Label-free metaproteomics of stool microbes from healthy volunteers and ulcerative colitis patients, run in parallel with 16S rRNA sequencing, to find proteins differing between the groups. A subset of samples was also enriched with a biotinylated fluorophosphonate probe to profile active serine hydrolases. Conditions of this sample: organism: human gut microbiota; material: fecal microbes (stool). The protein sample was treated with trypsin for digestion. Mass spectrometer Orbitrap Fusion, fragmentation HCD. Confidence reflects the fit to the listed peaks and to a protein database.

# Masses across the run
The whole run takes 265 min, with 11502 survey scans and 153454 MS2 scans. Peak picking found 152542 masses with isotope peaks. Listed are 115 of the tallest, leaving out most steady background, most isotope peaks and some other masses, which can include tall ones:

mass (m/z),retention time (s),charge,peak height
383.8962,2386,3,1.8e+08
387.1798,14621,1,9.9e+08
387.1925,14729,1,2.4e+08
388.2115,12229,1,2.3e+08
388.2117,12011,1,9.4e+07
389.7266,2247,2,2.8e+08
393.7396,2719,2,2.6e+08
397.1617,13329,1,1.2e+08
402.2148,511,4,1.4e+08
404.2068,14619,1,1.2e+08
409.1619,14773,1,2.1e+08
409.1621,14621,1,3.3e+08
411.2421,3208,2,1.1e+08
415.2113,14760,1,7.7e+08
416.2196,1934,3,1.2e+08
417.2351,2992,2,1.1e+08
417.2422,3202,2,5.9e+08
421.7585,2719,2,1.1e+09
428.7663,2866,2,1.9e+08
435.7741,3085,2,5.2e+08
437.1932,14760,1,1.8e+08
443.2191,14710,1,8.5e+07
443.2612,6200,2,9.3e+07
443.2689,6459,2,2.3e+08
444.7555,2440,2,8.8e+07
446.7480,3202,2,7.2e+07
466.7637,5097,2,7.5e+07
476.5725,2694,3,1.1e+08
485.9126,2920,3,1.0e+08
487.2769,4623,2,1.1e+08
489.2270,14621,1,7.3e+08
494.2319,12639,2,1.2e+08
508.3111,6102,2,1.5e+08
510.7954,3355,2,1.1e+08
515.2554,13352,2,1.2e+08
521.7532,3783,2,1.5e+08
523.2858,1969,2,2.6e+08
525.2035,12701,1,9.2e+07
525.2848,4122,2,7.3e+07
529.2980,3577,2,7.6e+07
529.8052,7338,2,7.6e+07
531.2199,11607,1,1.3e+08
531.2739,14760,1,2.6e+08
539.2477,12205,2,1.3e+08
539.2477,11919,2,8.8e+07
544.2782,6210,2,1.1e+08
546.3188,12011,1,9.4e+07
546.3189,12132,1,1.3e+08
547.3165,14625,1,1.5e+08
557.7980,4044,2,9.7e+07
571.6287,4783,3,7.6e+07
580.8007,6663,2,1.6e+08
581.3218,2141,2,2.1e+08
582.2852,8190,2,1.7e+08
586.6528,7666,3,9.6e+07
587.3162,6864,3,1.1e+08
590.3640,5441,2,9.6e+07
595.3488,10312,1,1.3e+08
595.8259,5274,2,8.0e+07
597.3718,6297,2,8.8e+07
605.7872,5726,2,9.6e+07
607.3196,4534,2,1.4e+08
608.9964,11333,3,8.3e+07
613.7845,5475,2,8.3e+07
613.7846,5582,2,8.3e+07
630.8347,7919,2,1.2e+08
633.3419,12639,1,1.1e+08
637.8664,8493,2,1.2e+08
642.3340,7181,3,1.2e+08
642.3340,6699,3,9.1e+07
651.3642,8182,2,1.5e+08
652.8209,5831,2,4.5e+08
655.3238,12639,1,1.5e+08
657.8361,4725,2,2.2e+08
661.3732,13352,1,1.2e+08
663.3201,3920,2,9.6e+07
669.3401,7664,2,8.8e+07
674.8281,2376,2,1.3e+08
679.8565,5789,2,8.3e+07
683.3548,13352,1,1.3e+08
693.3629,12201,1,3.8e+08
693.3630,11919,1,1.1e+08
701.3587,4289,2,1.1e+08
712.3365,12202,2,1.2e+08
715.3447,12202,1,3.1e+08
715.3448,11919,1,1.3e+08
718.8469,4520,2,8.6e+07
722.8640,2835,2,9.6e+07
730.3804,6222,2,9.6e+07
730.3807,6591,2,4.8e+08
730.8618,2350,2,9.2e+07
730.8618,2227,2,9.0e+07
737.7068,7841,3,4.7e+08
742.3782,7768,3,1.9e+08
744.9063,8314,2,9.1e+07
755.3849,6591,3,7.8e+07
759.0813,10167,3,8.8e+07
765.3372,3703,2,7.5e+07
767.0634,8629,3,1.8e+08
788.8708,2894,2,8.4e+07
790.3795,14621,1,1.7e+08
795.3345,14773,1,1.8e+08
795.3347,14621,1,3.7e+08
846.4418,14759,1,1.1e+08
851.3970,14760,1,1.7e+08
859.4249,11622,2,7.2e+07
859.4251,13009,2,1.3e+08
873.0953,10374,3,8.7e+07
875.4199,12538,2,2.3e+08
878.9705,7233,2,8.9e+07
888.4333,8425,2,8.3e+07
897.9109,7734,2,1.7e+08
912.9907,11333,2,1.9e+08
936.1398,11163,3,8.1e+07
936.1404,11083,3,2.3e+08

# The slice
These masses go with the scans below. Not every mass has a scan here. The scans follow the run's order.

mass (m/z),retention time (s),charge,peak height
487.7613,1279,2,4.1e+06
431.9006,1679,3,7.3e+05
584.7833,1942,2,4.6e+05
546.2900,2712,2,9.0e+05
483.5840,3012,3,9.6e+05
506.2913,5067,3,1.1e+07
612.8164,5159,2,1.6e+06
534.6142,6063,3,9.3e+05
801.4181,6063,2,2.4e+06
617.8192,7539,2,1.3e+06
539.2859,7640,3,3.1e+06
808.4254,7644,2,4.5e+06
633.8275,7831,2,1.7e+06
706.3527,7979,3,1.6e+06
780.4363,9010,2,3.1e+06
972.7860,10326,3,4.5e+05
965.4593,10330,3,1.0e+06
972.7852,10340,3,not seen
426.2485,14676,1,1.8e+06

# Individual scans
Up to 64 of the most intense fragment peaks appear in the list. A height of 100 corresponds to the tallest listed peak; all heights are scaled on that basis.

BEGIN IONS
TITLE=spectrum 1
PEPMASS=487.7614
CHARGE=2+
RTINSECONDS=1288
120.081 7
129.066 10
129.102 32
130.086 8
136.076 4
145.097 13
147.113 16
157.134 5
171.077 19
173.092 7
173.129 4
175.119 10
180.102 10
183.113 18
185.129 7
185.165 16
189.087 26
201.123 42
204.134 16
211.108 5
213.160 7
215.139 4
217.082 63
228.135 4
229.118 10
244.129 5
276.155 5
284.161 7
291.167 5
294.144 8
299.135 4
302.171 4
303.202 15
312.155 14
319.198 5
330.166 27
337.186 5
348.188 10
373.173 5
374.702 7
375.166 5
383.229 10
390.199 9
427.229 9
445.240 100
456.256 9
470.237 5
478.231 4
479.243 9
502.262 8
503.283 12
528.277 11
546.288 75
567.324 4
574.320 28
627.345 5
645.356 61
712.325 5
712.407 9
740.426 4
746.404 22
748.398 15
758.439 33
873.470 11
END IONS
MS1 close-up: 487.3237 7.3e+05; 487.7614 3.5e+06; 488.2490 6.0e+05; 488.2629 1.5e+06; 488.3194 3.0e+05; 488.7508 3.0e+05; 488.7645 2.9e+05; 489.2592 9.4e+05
Matches:
  TDLVTPGGSK: 0.99
Peak assignments: 147.113 y1, 291.167 y3, 348.188 y4, 445.240 y5, 546.288 y6, 645.356 y7, 758.439 y8, 873.470 y9, 217.082 b2, 330.166 b3, 129.102 y1-H2O, 130.086 y1-NH3, 427.229 y5-H2O, 528.277 y6-H2O, 740.426 y8-H2O, 312.155 b3-H2O, 189.087 a2, 302.171 a3, 479.243 p-NH3++, 173.129 int. VT-CO, 183.113 int. VT-H2O, 185.165 int. LV-CO, 201.123 int. VT, 213.160 int. LV, 229.118 int. DL, 299.135 int. PGGS

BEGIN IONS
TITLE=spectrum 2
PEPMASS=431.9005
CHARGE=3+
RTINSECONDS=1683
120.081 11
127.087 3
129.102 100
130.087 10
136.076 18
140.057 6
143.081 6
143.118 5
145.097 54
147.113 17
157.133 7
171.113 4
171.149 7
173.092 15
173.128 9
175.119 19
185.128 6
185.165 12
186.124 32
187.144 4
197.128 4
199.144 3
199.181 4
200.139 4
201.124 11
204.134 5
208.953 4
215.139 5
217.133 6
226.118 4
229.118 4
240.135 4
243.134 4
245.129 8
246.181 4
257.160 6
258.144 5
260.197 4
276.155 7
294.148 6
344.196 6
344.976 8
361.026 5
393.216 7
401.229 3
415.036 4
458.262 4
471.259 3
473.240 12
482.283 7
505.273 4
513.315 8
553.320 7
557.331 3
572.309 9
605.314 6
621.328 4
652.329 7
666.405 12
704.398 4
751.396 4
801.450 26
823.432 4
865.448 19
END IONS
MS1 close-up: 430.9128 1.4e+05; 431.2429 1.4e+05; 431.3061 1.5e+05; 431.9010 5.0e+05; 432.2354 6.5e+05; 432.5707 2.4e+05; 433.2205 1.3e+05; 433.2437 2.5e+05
Matches:
  TAAGKPFVEVM(ox)K: 0.99
Peak assignments: 147.113 y1, 294.148 y2, 393.216 y3, 621.328 y5, 865.448 y7, 173.092 b2, 129.102 y1-H2O, 130.087 y1-NH3, 458.262 y4-CH4SO, 557.331 y5-CH4SO, 704.398 y6-CH4SO, 801.450 y7-CH4SO, 226.118 b3-H2O, 145.097 a2, 257.160 int. AGK, 344.196 int. PFV, 473.240 int. PFVE, 572.309 int. PFVEV, 120.081 imm(F)

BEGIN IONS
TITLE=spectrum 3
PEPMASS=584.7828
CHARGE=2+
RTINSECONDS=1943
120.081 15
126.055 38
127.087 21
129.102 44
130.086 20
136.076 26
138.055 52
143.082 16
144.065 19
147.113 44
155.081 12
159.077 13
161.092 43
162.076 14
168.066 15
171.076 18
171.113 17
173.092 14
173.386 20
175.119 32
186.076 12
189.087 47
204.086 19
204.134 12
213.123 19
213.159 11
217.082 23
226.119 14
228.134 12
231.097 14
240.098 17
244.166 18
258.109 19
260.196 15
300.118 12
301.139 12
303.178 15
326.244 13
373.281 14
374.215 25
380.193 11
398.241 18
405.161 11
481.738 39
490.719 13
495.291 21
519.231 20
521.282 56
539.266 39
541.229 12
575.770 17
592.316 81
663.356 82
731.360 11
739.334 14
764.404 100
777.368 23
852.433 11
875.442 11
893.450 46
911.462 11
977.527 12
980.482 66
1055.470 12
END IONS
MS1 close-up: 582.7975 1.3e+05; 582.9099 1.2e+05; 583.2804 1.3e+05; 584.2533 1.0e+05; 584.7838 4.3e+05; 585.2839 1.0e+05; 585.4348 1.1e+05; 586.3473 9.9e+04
Matches:
  TSSETAAFAGAR: 0.99
Peak assignments: 175.119 y1, 303.178 y3, 374.215 y4, 521.282 y5, 592.316 y6, 663.356 y7, 764.404 y8, 893.450 y9, 980.482 y10, 189.087 b2, 405.161 b4, 875.442 y9-H2O, 481.738 y10-H2O++, 171.076 b2-H2O, 258.109 b3-H2O, 161.092 a2, 143.082 int. AA, 155.081 int. TA-H2O, 173.092 int. TA, 217.082 int. SE, 231.097 int. ET, 120.081 imm(F)

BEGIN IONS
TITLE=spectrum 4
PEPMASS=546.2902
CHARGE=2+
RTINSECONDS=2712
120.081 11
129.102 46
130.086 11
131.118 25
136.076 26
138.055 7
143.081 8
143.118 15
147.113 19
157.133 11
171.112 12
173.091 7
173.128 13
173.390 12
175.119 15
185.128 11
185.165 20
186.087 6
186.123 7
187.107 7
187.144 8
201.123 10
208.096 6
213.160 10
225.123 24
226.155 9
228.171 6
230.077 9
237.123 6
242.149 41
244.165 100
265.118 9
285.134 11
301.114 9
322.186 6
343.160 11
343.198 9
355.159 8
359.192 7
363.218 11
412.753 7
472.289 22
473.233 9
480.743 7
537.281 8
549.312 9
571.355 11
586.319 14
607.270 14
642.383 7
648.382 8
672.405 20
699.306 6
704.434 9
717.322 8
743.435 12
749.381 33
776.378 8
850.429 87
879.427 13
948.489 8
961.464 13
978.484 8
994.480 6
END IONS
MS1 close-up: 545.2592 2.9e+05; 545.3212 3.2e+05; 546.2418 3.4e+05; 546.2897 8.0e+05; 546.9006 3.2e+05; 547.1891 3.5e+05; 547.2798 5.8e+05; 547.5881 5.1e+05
Matches:
  IQTYLNDPK: 0.99
Peak assignments: 147.113 y1, 244.165 y2, 359.192 y3, 473.233 y4, 237.123 y4++, 586.319 y5, 749.381 y6, 850.429 y7, 978.484 y8, 242.149 b2, 343.198 b3, 129.102 y1-H2O, 130.086 y1-NH3, 226.155 y2-H2O, 961.464 y8-NH3, 480.743 y8-H2O++, 225.123 b2-NH3, 537.281 p-H2O++, 230.077 int. ND, 265.118 int. TY, 343.160 int. LND, 136.076 imm(Y)

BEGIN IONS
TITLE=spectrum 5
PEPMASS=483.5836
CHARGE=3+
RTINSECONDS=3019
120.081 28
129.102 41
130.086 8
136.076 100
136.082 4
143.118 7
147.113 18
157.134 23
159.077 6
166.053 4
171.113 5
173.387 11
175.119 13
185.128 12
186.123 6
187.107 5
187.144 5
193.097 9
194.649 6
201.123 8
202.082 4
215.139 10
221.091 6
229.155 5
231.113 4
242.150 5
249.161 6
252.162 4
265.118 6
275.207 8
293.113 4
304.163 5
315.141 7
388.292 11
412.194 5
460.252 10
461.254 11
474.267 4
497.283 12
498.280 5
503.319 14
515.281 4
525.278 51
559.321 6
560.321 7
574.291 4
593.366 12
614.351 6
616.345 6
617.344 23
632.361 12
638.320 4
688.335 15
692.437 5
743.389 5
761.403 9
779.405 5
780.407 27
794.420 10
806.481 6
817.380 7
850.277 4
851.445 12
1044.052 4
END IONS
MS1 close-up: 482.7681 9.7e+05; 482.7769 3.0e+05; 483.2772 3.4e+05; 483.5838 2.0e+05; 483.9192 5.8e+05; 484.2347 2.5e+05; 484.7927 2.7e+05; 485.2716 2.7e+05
Matches:
  (carb)-DRPIYEEDLKK: 0.80
Peak assignments: 147.113 y1, 275.207 y2, 388.292 y3, 194.649 y3++, 503.319 y4, 252.162 y4++, 632.361 y5, 761.403 y6, 315.141 b2, 412.194 b3, 525.278 b4, 688.335 b5, 817.380 b6, 129.102 y1-H2O, 130.086 y1-NH3, 614.351 y5-H2O, 743.389 y6-H2O, 497.283 a4, 265.118 int. YE-CO, 293.113 int. YE, 136.076 imm(Y)

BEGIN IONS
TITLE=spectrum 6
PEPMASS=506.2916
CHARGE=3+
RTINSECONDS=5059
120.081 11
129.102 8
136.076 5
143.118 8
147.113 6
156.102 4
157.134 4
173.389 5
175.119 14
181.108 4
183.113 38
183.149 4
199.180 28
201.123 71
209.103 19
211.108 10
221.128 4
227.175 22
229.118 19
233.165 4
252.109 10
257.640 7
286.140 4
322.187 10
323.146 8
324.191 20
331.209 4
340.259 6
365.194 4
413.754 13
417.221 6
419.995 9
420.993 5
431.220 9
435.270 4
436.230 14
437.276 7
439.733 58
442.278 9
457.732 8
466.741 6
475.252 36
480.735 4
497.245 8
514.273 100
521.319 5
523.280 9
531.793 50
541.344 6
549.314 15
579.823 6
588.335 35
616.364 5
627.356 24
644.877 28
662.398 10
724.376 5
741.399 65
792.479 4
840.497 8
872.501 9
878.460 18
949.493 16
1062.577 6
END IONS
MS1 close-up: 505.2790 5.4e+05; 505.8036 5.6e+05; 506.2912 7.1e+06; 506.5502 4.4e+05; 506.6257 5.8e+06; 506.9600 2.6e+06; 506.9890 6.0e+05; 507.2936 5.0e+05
Matches:
  EVLLLAHNLPQNR: 0.99
Peak assignments: 175.119 y1, 417.221 y3, 514.273 y4, 257.640 y4++, 627.356 y5, 741.399 y6, 878.460 y7, 439.733 y7++, 949.493 y8, 475.252 y8++, 1062.577 y9, 531.793 y9++, 588.335 y10++, 644.877 y11++, 229.118 b2, 497.245 y4-NH3, 724.376 y6-NH3, 431.220 y7-NH3++, 466.741 y8-NH3++, 523.280 y9-NH3++, 579.823 y10-NH3++, 211.108 b2-H2O, 324.191 b3-H2O, 437.276 b4-H2O, 872.501 b8-H2O, 201.123 a2, 181.108 int. AH-CO, 199.180 int. LL-CO, 209.103 int. AH, 227.175 int. LL, 252.109 int. HN, 322.187 int. LAH, 323.146 int. AHN, 340.259 int. LLL, 365.194 int. HNL, 435.270 int. LLAH, 436.230 int. LAHN

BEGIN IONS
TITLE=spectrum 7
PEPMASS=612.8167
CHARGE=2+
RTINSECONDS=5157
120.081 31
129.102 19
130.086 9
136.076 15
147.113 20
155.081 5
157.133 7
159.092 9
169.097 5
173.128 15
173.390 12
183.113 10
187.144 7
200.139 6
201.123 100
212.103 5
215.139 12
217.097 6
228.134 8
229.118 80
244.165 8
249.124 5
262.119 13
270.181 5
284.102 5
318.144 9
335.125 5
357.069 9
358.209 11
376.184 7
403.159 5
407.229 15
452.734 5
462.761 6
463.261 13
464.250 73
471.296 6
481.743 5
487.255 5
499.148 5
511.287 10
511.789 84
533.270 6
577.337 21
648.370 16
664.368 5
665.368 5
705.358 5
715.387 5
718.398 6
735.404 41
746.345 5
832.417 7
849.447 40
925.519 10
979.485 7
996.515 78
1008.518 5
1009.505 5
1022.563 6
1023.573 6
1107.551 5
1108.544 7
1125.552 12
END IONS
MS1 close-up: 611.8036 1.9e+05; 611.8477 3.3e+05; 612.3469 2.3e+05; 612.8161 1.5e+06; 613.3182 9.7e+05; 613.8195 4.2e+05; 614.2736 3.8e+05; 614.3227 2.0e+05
Matches:
  VQ(deam)FNSAIGPYK: 0.99
Peak assignments: 147.113 y1, 407.229 y3, 464.250 y4, 577.337 y5, 648.370 y6, 735.404 y7, 849.447 y8, 996.515 y9, 1125.552 y10, 229.118 b2, 376.184 b3, 129.102 y1-H2O, 130.086 y1-NH3, 832.417 y8-NH3, 979.485 y9-NH3, 1107.551 y10-H2O, 201.123 a2, 155.081 int. GP, 262.119 int. FN, 318.144 int. GPY, 120.081 imm(F), 136.076 imm(Y)

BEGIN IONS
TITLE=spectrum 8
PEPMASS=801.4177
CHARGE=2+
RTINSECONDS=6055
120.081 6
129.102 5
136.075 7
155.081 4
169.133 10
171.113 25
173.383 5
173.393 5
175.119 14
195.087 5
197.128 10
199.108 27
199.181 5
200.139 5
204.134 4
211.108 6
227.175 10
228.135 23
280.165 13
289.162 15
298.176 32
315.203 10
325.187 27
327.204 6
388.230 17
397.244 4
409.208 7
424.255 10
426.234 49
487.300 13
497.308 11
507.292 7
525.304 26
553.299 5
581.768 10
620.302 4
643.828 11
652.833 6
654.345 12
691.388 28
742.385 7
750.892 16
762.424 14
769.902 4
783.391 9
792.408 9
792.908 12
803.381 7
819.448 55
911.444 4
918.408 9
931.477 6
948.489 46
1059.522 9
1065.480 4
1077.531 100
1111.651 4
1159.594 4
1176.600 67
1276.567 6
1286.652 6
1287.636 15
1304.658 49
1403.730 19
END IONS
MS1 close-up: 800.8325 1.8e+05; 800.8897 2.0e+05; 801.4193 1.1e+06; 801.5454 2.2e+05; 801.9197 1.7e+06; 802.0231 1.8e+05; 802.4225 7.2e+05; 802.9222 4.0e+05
Matches:
  TPVQVEEGAGFVVNR: 0.99
Peak assignments: 175.119 y1, 289.162 y2, 388.230 y3, 487.300 y4, 691.388 y6, 762.424 y7, 819.448 y8, 948.489 y9, 1077.531 y10, 1176.600 y11, 1304.658 y12, 652.833 y12++, 1403.730 y13, 750.892 y14++, 199.108 b2, 298.176 b3, 426.234 b4, 525.304 b5, 654.345 b6, 783.391 b7, 911.444 b9, 1059.522 y10-H2O, 1286.652 y12-H2O, 1287.636 y12-NH3, 643.828 y12-H2O++, 742.385 y14-NH3++, 280.165 b3-H2O, 409.208 b4-NH3, 507.292 b5-H2O, 171.113 a2, 497.308 a5, 792.408 p-H2O++, 792.908 p-NH3++, 169.133 int. PV-CO, 197.128 int. PV, 200.139 int. VQ-CO, 228.135 int. VQ, 325.187 int. PVQ, 327.204 int. VQV, 424.255 int. PVQV, 553.299 int. PVQVE, 120.081 imm(F)

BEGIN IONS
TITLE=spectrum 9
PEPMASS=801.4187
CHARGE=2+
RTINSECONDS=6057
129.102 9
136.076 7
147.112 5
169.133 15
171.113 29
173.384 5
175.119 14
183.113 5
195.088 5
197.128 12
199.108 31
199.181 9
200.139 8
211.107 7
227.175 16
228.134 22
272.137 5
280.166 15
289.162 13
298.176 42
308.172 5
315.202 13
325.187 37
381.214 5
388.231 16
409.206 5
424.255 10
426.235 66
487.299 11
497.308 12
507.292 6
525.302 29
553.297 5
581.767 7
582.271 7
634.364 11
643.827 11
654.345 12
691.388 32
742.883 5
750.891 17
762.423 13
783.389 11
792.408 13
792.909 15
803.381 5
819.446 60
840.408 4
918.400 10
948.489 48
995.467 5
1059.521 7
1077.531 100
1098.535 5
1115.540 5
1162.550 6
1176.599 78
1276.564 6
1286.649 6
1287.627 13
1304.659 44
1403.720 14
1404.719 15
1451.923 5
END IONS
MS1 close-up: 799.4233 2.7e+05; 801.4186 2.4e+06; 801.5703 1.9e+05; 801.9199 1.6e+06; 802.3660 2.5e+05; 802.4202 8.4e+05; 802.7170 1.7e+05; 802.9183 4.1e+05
Same precursor as scan 8 and at about the same time. The peaks in common include that scan's y7, y8, y9, y10, y11, y12, y13 and y14++.
Matches:
  TPVQVEEGAGFVVNR: 0.99
Peak assignments: 175.119 y1, 289.162 y2, 388.231 y3, 487.299 y4, 634.364 y5, 691.388 y6, 762.423 y7, 819.446 y8, 948.489 y9, 1077.531 y10, 1176.599 y11, 1304.659 y12, 1403.720 y13, 750.891 y14++, 199.108 b2, 298.176 b3, 426.235 b4, 525.302 b5, 654.345 b6, 783.389 b7, 840.408 b8, 1115.540 b11, 272.137 y2-NH3, 1059.521 y10-H2O, 1286.649 y12-H2O, 1287.627 y12-NH3, 643.827 y12-H2O++, 280.166 b3-H2O, 409.206 b4-NH3, 507.292 b5-H2O, 171.113 a2, 497.308 a5, 792.408 p-H2O++, 792.909 p-NH3++, 169.133 int. PV-CO, 197.128 int. PV, 200.139 int. VQ-CO, 228.134 int. VQ, 325.187 int. PVQ, 424.255 int. PVQV, 553.297 int. PVQVE, 1404.719 y13 M+1

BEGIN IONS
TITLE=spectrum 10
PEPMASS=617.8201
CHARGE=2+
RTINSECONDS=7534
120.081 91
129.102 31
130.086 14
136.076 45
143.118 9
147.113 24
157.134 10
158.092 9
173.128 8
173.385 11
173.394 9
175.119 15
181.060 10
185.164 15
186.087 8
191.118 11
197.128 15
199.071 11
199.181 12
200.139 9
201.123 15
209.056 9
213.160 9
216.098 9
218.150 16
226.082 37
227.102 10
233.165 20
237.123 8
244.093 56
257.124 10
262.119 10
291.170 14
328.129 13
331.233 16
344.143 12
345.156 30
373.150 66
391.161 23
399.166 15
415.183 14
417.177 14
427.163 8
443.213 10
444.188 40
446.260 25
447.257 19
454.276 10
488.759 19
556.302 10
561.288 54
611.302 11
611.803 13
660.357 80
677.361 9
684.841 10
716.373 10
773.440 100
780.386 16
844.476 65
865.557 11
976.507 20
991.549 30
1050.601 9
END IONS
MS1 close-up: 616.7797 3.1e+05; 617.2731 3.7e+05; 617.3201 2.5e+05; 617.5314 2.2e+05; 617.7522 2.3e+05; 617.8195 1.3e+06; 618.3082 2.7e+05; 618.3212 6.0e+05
Matches:
  ENFALVDDLAK: 0.99
Peak assignments: 147.113 y1, 218.150 y2, 331.233 y3, 446.260 y4, 561.288 y5, 660.357 y6, 773.440 y7, 844.476 y8, 991.549 y9, 244.093 b2, 391.161 b3, 129.102 y1-H2O, 130.086 y1-NH3, 200.139 y2-H2O, 201.123 y2-NH3, 226.082 b2-H2O, 373.150 b3-H2O, 444.188 b4-H2O, 216.098 a2, 185.164 int. LV-CO, 213.160 int. LV, 262.119 int. NF, 344.143 int. DDL, 415.183 int. DDLA, 443.213 int. LVDD, 120.081 imm(F)

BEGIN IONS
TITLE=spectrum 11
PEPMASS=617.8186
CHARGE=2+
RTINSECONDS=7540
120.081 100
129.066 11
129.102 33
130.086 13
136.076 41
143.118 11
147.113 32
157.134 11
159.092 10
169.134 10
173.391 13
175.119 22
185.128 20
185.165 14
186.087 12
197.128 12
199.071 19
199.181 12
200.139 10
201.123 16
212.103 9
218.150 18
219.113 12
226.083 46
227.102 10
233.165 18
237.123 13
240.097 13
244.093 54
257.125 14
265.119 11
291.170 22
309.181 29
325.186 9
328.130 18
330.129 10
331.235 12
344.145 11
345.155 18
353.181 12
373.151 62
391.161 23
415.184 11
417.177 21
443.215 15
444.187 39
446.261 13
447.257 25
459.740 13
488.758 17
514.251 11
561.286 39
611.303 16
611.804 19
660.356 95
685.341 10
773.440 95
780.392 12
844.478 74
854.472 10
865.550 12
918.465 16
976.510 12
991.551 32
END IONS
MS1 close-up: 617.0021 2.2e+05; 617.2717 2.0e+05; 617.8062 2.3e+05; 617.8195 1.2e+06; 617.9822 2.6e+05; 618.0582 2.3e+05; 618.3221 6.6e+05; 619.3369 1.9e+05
The same precursor as scan 10 and at about the same time. The peaks in common include scan 10's y2, y3, y4, y5, y6, y7, y8 and y9.
Matches:
  ENFALVDDLAK: 0.99
Peak assignments: 147.113 y1, 218.150 y2, 331.235 y3, 446.261 y4, 561.286 y5, 660.356 y6, 773.440 y7, 844.478 y8, 991.551 y9, 244.093 b2, 391.161 b3, 129.102 y1-H2O, 130.086 y1-NH3, 200.139 y2-H2O, 201.123 y2-NH3, 226.083 b2-H2O, 373.151 b3-H2O, 444.187 b4-H2O, 157.134 int. AL-CO, 185.128 int. AL, 219.113 int. FA, 330.129 int. VDD, 344.145 int. DDL, 415.184 int. DDLA, 443.215 int. LVDD, 120.081 imm(F)

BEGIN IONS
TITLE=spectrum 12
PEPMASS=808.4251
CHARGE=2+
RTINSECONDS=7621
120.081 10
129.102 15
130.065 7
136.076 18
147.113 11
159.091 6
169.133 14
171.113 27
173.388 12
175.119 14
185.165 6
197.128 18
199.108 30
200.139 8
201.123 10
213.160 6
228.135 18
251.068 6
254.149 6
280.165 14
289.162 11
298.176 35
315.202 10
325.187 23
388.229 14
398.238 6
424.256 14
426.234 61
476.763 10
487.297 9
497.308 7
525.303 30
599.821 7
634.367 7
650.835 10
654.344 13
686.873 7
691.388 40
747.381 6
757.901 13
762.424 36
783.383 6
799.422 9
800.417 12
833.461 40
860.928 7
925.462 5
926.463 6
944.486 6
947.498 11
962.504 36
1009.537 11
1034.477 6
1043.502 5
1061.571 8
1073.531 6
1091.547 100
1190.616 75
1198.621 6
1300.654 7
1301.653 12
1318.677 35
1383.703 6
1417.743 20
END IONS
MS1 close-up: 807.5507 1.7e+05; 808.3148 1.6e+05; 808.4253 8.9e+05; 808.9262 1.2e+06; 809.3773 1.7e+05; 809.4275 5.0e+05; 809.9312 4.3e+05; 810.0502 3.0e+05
Matches: unknown

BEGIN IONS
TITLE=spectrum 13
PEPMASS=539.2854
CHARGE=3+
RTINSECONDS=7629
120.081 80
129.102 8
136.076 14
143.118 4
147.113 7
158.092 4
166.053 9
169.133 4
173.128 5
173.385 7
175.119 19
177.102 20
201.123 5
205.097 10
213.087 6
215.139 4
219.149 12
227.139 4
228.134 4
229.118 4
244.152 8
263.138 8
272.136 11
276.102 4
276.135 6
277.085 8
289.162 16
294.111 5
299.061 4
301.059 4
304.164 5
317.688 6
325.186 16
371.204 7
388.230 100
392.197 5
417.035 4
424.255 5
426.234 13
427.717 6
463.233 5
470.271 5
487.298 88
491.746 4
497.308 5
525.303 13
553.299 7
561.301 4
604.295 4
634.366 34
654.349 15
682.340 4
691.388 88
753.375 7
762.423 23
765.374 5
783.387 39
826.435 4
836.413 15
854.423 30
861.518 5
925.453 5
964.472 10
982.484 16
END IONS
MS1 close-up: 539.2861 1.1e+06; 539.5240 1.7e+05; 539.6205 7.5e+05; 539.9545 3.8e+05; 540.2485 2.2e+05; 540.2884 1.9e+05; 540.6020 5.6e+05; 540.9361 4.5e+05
Relative to scan 9, this peptide measures about 14.01 Da heavier. The peaks in common include that scan's b6, y1, y2, y3, y4, y5, y6 and y7. Moved by the same mass: scan 9's b8 to 854.423.
Matches:
  TPVQVEE(me)GAGFVVNR: 0.60
  TPVQVE(me)EGAGFVVNR: 0.10
Same sequence; the site is what is uncertain.
Peak assignments for the first candidate: 175.119 y1, 289.162 y2, 388.230 y3, 487.298 y4, 244.152 y4++, 634.366 y5, 317.688 y5++, 691.388 y6, 762.423 y7, 426.234 b4, 525.303 b5, 654.349 b6, 854.423 b8, 982.484 b10, 158.092 y1-NH3, 272.136 y2-NH3, 371.204 y3-NH3, 470.271 y4-NH3, 836.413 b8-H2O, 964.472 b10-H2O, 497.308 a5, 826.435 a8, 177.102 int. GF-CO, 201.123 int. VE-CO, 205.097 int. GF, 228.134 int. VQ, 229.118 int. VE, 276.135 int. AGF, 304.164 int. GFV, 325.186 int. PVQ, 424.255 int. PVQV, 553.299 int. PVQVE, 120.081 imm(F)

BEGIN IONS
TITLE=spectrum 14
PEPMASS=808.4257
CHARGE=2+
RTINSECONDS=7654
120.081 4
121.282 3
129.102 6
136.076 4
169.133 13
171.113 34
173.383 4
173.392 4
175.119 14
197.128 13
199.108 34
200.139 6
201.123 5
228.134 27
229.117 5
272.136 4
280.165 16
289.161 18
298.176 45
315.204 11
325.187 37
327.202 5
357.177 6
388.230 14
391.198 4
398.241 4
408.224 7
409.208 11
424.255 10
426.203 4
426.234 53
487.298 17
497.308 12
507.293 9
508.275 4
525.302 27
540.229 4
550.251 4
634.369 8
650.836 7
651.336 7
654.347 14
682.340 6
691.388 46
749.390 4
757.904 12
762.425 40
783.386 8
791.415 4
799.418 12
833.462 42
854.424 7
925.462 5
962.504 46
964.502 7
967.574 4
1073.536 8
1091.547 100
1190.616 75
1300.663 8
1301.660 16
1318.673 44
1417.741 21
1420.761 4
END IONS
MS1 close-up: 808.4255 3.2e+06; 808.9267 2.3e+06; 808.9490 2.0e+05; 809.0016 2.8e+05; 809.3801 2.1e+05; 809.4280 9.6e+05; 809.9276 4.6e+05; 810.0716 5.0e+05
Matches: unknown

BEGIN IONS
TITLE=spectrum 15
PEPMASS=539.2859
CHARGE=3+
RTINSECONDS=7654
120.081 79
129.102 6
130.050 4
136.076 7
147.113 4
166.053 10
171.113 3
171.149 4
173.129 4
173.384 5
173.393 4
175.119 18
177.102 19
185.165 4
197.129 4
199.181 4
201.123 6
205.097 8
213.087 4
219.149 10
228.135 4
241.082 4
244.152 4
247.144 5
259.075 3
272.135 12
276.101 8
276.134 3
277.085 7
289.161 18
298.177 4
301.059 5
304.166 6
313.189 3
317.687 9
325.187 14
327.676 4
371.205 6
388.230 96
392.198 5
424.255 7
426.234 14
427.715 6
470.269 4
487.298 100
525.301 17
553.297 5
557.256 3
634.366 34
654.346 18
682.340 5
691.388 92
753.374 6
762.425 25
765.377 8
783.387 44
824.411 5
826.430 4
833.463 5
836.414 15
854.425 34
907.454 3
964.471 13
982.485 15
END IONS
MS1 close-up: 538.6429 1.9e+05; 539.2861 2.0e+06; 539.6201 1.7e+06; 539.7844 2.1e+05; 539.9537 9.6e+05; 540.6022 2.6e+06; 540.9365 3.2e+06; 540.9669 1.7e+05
Matches: no confident match

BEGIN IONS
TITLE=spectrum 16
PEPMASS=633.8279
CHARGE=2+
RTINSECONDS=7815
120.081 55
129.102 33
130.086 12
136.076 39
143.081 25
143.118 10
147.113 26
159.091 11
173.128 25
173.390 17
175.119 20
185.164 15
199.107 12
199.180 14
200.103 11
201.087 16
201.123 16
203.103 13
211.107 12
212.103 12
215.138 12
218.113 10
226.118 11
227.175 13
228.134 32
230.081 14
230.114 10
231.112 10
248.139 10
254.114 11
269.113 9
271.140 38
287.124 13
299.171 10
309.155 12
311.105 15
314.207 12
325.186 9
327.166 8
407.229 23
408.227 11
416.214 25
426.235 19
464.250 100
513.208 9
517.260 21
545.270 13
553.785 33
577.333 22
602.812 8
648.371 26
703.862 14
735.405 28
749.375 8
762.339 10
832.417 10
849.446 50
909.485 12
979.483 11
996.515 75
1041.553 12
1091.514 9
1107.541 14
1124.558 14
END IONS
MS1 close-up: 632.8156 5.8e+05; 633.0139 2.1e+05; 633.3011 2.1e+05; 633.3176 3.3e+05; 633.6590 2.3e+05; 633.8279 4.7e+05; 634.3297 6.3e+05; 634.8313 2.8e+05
Relative to scan 7, this peptide measures about 42.02 Da heavier. Recurring here: that scan's y1, y3, y4, y5, y6, y7, y8 and y9. Shifted by that mass: scan 7's b2 to 271.140.
Matches:
  (carb)-VQFNSAIGPYK: 0.80
Peak assignments: 147.113 y1, 407.229 y3, 464.250 y4, 577.333 y5, 648.371 y6, 735.405 y7, 849.446 y8, 996.515 y9, 143.081 b1, 271.140 b2, 129.102 y1-H2O, 130.086 y1-NH3, 832.417 y8-NH3, 979.483 y9-NH3, 1107.541 y10-NH3, 553.785 y10-H2O++, 254.114 b2-NH3, 120.081 imm(F), 136.076 imm(Y)

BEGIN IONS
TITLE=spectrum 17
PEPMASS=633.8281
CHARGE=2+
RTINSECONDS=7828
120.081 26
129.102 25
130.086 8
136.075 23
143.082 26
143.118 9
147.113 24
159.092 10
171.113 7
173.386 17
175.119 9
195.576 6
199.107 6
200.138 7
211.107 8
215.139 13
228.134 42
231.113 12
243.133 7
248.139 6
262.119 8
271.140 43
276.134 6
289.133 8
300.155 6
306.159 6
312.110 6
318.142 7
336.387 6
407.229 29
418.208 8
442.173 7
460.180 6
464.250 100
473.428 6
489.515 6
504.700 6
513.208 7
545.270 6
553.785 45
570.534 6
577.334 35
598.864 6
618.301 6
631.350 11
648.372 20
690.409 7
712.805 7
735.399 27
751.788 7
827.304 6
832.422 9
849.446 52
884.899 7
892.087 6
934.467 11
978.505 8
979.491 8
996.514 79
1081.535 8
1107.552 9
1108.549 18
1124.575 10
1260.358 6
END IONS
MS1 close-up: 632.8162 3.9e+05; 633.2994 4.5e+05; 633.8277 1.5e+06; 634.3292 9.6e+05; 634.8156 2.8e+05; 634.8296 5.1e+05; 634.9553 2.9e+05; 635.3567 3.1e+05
Compared with scan 7, the neutral mass is about 42.02 Da heavier. The peaks in common include that scan's y1, y3, y4, y5, y6, y7, y8 and y9. Shifted by that mass: scan 7's b2 to 271.140, b3 to 418.208.
Matches:
  (carb)-VQFNSAIGPYK: 0.85
Peak assignments: 147.113 y1, 407.229 y3, 464.250 y4, 577.334 y5, 648.372 y6, 735.399 y7, 849.446 y8, 996.514 y9, 1124.575 y10, 143.082 b1, 271.140 b2, 418.208 b3, 129.102 y1-H2O, 130.086 y1-NH3, 631.350 y6-NH3, 832.422 y8-NH3, 978.505 y9-H2O, 979.491 y9-NH3, 1107.552 y10-NH3, 553.785 y10-H2O++, 143.118 int. IG-CO, 171.113 int. IG, 248.139 int. QF-CO, 262.119 int. FN, 276.134 int. QF, 318.142 int. GPY, 120.081 imm(F), 136.075 imm(Y)

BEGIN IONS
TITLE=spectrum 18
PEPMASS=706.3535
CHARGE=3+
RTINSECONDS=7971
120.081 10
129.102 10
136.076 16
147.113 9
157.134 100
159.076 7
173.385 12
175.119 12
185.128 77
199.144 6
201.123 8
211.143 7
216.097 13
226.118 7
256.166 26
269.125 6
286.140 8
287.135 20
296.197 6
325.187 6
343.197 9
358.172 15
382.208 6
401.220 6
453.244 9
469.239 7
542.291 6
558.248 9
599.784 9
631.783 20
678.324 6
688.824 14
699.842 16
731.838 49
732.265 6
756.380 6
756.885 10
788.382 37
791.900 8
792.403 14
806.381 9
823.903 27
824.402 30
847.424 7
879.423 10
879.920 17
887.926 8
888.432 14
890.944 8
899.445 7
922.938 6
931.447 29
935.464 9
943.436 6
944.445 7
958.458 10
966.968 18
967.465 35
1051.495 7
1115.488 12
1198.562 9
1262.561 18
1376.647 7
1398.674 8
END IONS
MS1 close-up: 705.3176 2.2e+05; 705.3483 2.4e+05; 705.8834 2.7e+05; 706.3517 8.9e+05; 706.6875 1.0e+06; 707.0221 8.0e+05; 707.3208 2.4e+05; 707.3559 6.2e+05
Matches:
  ALASQALSIFGDHQDVM(ox)AAR: 0.99
Peak assignments: 175.119 y1, 678.324 y6, 806.381 y7, 943.436 y8, 1115.488 y10, 558.248 y10++, 1262.561 y11, 631.783 y11++, 731.838 y13++, 788.382 y14++, 823.903 y15++, 887.926 y16++, 931.447 y17++, 966.968 y18++, 185.128 b2, 256.166 b3, 343.197 b4, 542.291 b6, 1051.495 y10-CH4SO, 1198.562 y11-CH4SO, 599.784 y11-CH4SO++, 1398.674 y13-CH4SO, 699.842 y13-CH4SO++, 756.380 y14-CH4SO++, 791.900 y15-CH4SO++, 879.423 y16-NH3++, 899.445 y17-CH4SO++, 922.938 y17-NH3++, 958.458 y18-NH3++, 325.187 b4-H2O, 453.244 b5-H2O, 157.134 a2, 159.076 int. AS, 201.123 int. LS, 216.097 int. SQ, 269.125 int. ASQ-H2O, 287.135 int. ASQ, 358.172 int. ASQA, 120.081 imm(F), 756.885 y14-CH4SO++ M+1, 792.403 y15-CH4SO++ M+1, 824.402 y15++ M+1, 879.920 y16-NH3++ M+1, 888.432 y16++ M+1, 944.445 y8 M+1, 967.465 y18++ M+1

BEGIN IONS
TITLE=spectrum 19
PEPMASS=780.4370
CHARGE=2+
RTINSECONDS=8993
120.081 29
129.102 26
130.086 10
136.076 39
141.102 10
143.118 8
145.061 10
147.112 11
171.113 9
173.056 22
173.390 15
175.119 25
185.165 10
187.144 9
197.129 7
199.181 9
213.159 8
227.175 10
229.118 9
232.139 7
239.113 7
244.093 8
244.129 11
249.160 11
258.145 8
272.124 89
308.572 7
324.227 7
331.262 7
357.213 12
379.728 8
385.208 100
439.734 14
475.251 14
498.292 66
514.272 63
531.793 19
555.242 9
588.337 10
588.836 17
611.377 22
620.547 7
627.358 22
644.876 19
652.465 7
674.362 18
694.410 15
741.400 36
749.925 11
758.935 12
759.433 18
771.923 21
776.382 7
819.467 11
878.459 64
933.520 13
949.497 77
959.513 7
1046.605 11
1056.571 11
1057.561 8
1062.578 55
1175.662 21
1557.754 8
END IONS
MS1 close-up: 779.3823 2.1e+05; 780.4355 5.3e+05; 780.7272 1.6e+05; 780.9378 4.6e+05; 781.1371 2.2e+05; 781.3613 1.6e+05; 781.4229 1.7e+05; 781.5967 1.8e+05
Compared with scan 6, the neutral mass is about 43.01 Da heavier. Recurring here: that scan's y7, y7++, y8, y8++, y9, y9++, y10++ and y11++. Shifted by that mass: that scan's b2 to 272.124.
Matches:
  (carb)-EVLLLAHNLPQNR: 0.90
Peak assignments: 175.119 y1, 514.272 y4, 627.358 y5, 741.400 y6, 878.459 y7, 439.734 y7++, 949.497 y8, 475.251 y8++, 1062.578 y9, 531.793 y9++, 1175.662 y10, 588.337 y10++, 644.876 y11++, 694.410 y12++, 173.056 b1, 272.124 b2, 385.208 b3, 498.292 b4, 611.377 b5, 819.467 b7, 933.520 b8, 1046.605 b9, 145.061 a1, 244.129 a2, 357.213 a3, 771.923 p-NH3++, 185.165 int. VL-CO, 199.181 int. LL-CO, 213.159 int. VL, 227.175 int. LL

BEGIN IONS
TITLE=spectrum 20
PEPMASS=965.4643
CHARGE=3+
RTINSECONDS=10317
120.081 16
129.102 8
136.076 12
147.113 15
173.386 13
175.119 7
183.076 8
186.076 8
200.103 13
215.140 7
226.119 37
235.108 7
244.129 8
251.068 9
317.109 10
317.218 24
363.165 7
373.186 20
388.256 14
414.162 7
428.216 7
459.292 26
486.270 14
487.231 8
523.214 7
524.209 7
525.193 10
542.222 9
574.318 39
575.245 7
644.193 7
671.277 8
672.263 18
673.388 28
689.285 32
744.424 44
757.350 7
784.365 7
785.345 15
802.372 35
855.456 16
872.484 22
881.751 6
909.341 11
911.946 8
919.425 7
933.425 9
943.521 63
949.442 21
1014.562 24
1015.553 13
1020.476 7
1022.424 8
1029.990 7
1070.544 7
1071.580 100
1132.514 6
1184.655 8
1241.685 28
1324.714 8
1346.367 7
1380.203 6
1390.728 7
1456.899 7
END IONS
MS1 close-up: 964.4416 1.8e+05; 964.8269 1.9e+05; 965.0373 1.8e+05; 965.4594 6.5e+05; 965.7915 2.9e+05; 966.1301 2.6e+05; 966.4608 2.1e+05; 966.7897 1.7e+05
Matches:
  SDNPQFIFAQNDEM(ox)GLGAAQAVDAAGLK: 0.90
Peak assignments: 147.113 y1, 317.218 y3, 388.256 y4, 459.292 y5, 574.318 y6, 673.388 y7, 744.424 y8, 872.484 y9, 943.521 y10, 1014.562 y11, 1071.580 y12, 1184.655 y13, 1241.685 y14, 317.109 b3, 414.162 b4, 542.222 b5, 689.285 b6, 802.372 b7, 949.442 b8, 1020.476 b9, 129.102 y1-H2O, 855.456 y9-NH3, 1324.714 y15-CH4SO, 524.209 b5-H2O, 525.193 b5-NH3, 671.277 b6-H2O, 672.263 b6-NH3, 784.365 b7-H2O, 785.345 b7-NH3, 200.103 int. AQ, 226.119 int. PQ, 373.186 int. PQF, 486.270 int. PQFI, 487.231 int. NPQF, 120.081 imm(F)

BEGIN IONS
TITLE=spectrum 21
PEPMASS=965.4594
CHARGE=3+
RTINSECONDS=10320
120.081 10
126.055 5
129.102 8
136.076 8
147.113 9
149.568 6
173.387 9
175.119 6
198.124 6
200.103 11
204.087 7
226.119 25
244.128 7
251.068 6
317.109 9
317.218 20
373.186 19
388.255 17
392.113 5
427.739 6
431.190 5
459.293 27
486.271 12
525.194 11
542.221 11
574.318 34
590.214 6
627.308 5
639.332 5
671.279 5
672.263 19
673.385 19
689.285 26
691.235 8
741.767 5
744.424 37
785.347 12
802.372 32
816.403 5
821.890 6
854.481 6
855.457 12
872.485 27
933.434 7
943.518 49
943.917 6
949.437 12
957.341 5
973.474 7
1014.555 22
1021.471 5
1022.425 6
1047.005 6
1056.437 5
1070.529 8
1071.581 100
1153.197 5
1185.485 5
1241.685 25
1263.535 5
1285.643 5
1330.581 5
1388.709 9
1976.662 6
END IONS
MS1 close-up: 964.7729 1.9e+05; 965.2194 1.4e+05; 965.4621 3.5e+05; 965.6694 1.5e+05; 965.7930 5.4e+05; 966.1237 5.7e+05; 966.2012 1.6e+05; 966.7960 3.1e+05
Same precursor as scan 20 and at about the same time. Recurring here: scan 20's y6, y7, y8, y9, y10, y11, y12 and y14.
Matches:
  SDNPQFIFAQNDEM(ox)GLGAAQAVDAAGLK: 0.99
Peak assignments: 147.113 y1, 317.218 y3, 388.255 y4, 459.293 y5, 574.318 y6, 673.385 y7, 744.424 y8, 872.485 y9, 943.518 y10, 1014.555 y11, 1071.581 y12, 1241.685 y14, 1388.709 y15, 973.474 y20++, 1047.005 y21++, 317.109 b3, 542.221 b5, 689.285 b6, 802.372 b7, 949.437 b8, 129.102 y1-H2O, 854.481 y9-H2O, 855.457 y9-NH3, 427.739 y9-H2O++, 525.194 b5-NH3, 671.279 b6-H2O, 672.263 b6-NH3, 785.347 b7-NH3, 198.124 int. PQ-CO, 200.103 int. AQ, 226.119 int. PQ, 373.186 int. PQF, 392.113 int. DEM(ox), 486.271 int. PQFI, 120.081 imm(F)

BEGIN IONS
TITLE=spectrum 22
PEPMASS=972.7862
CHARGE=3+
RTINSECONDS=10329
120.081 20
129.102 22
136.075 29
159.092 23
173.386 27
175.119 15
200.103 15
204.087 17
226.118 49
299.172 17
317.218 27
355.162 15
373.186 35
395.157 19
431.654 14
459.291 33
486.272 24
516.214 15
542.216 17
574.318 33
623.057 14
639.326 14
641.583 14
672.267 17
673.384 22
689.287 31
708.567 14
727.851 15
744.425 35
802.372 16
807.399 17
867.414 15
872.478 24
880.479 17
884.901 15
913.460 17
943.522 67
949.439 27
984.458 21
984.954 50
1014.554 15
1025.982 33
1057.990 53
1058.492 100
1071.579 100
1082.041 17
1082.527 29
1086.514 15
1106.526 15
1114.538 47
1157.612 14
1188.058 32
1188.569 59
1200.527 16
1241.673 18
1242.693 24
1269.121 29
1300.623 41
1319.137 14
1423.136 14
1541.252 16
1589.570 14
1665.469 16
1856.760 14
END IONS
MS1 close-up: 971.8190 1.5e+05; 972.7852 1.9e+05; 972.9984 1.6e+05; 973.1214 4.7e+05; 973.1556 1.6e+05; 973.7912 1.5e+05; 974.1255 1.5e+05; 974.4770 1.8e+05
Against scan 20, the neutral mass is about 21.97 Da heavier. Shared peaks include scan 20's y6, y7, y8, y9, y10, y11, y12 and y14.
Matches:
  SDNPQFIFAQNDEM(ox)GLGAAQAVDAAGLK and a sodium ion in place of a proton (+21.982 Da), position not fixed by the fragments: 0.90
Peak assignments: 317.218 y3, 459.291 y5, 574.318 y6, 673.384 y7, 744.425 y8, 872.478 y9, 943.522 y10, 1014.554 y11, 1071.579 y12, 1241.673 y14, 884.901 y18++, 984.458 y20++, 1057.990 y21++, 1114.538 y22++, 1188.058 y23++, 1300.623 y25++, 867.414 y25+++, 542.216 b5, 689.287 b6, 802.372 b7, 949.439 b8, 129.102 y1-H2O, 1082.527 y22-CH4SO++, 672.267 b6-NH3, 200.103 int. AQ, 226.118 int. PQ, 299.172 int. QAV, 373.186 int. PQF, 486.272 int. PQFI, 120.081 imm(F), 1058.492 y21++ M+1, 1188.569 y23++ M+1

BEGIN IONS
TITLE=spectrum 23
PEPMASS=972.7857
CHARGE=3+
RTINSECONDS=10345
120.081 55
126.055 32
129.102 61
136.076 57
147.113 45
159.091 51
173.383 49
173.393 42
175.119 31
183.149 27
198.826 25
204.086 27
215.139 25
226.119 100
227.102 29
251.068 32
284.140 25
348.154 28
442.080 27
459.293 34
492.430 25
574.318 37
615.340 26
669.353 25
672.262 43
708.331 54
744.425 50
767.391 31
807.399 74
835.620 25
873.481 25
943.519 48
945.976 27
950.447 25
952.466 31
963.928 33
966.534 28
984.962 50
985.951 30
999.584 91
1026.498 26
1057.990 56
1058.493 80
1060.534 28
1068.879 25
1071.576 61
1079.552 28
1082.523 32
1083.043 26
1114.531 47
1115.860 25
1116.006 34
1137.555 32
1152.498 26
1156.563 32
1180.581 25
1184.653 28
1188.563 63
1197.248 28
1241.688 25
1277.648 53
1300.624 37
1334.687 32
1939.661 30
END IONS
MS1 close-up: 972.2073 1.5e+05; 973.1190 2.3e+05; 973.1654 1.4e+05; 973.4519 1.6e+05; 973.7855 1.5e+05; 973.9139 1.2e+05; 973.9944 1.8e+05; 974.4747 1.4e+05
Matches:
  SDNPQFIFAQNDEM(ox)GLGAAQAVDAAGLK, carrying a sodium ion in place of a proton (+21.982 Da) at an undetermined site: 0.40
Peak assignments: 147.113 y1, 459.293 y5, 574.318 y6, 744.425 y8, 943.519 y10, 1071.576 y12, 1184.653 y13, 1241.688 y14, 1057.990 y21++, 1114.531 y22++, 1300.624 y25++, 129.102 y1-H2O, 672.262 b6-NH3, 120.081 imm(F), 1058.493 y21++ M+1

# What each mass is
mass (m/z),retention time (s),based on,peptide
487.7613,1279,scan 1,TDLVTPGGSK
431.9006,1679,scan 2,TAAGKPFVEVM(ox)K
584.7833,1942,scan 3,TSSETAAFAGAR
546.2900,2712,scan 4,IQTYLNDPK
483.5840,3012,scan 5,(carb)-DRPIYEEDLKK (uncertain)
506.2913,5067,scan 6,EVLLLAHNLPQNR
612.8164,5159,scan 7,VQ(deam)FNSAIGPYK
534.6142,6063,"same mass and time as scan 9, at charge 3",TPVQVEEGAGFVVNR
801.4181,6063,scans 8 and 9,TPVQVEEGAGFVVNR
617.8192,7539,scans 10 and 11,ENFALVDDLAK
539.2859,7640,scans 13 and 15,TPVQVEE(me)GAGFVVNR (uncertain)
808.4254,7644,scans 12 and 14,unknown
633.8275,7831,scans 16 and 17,(carb)-VQFNSAIGPYK
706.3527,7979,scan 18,ALASQALSIFGDHQDVM(ox)AAR
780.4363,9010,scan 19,(carb)-EVLLLAHNLPQNR
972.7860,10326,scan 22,SDNPQFIFAQNDEM(ox)GLGAAQAVDAAGLK + a sodium ion in place of a proton (+21.982 Da) (site open)
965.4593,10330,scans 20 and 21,SDNPQFIFAQNDEM(ox)GLGAAQAVDAAGLK
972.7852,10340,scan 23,"SDNPQFIFAQNDEM(ox)GLGAAQAVDAAGLK plus a sodium ion in place of a proton (+21.982 Da), site not determined (only a guess)"
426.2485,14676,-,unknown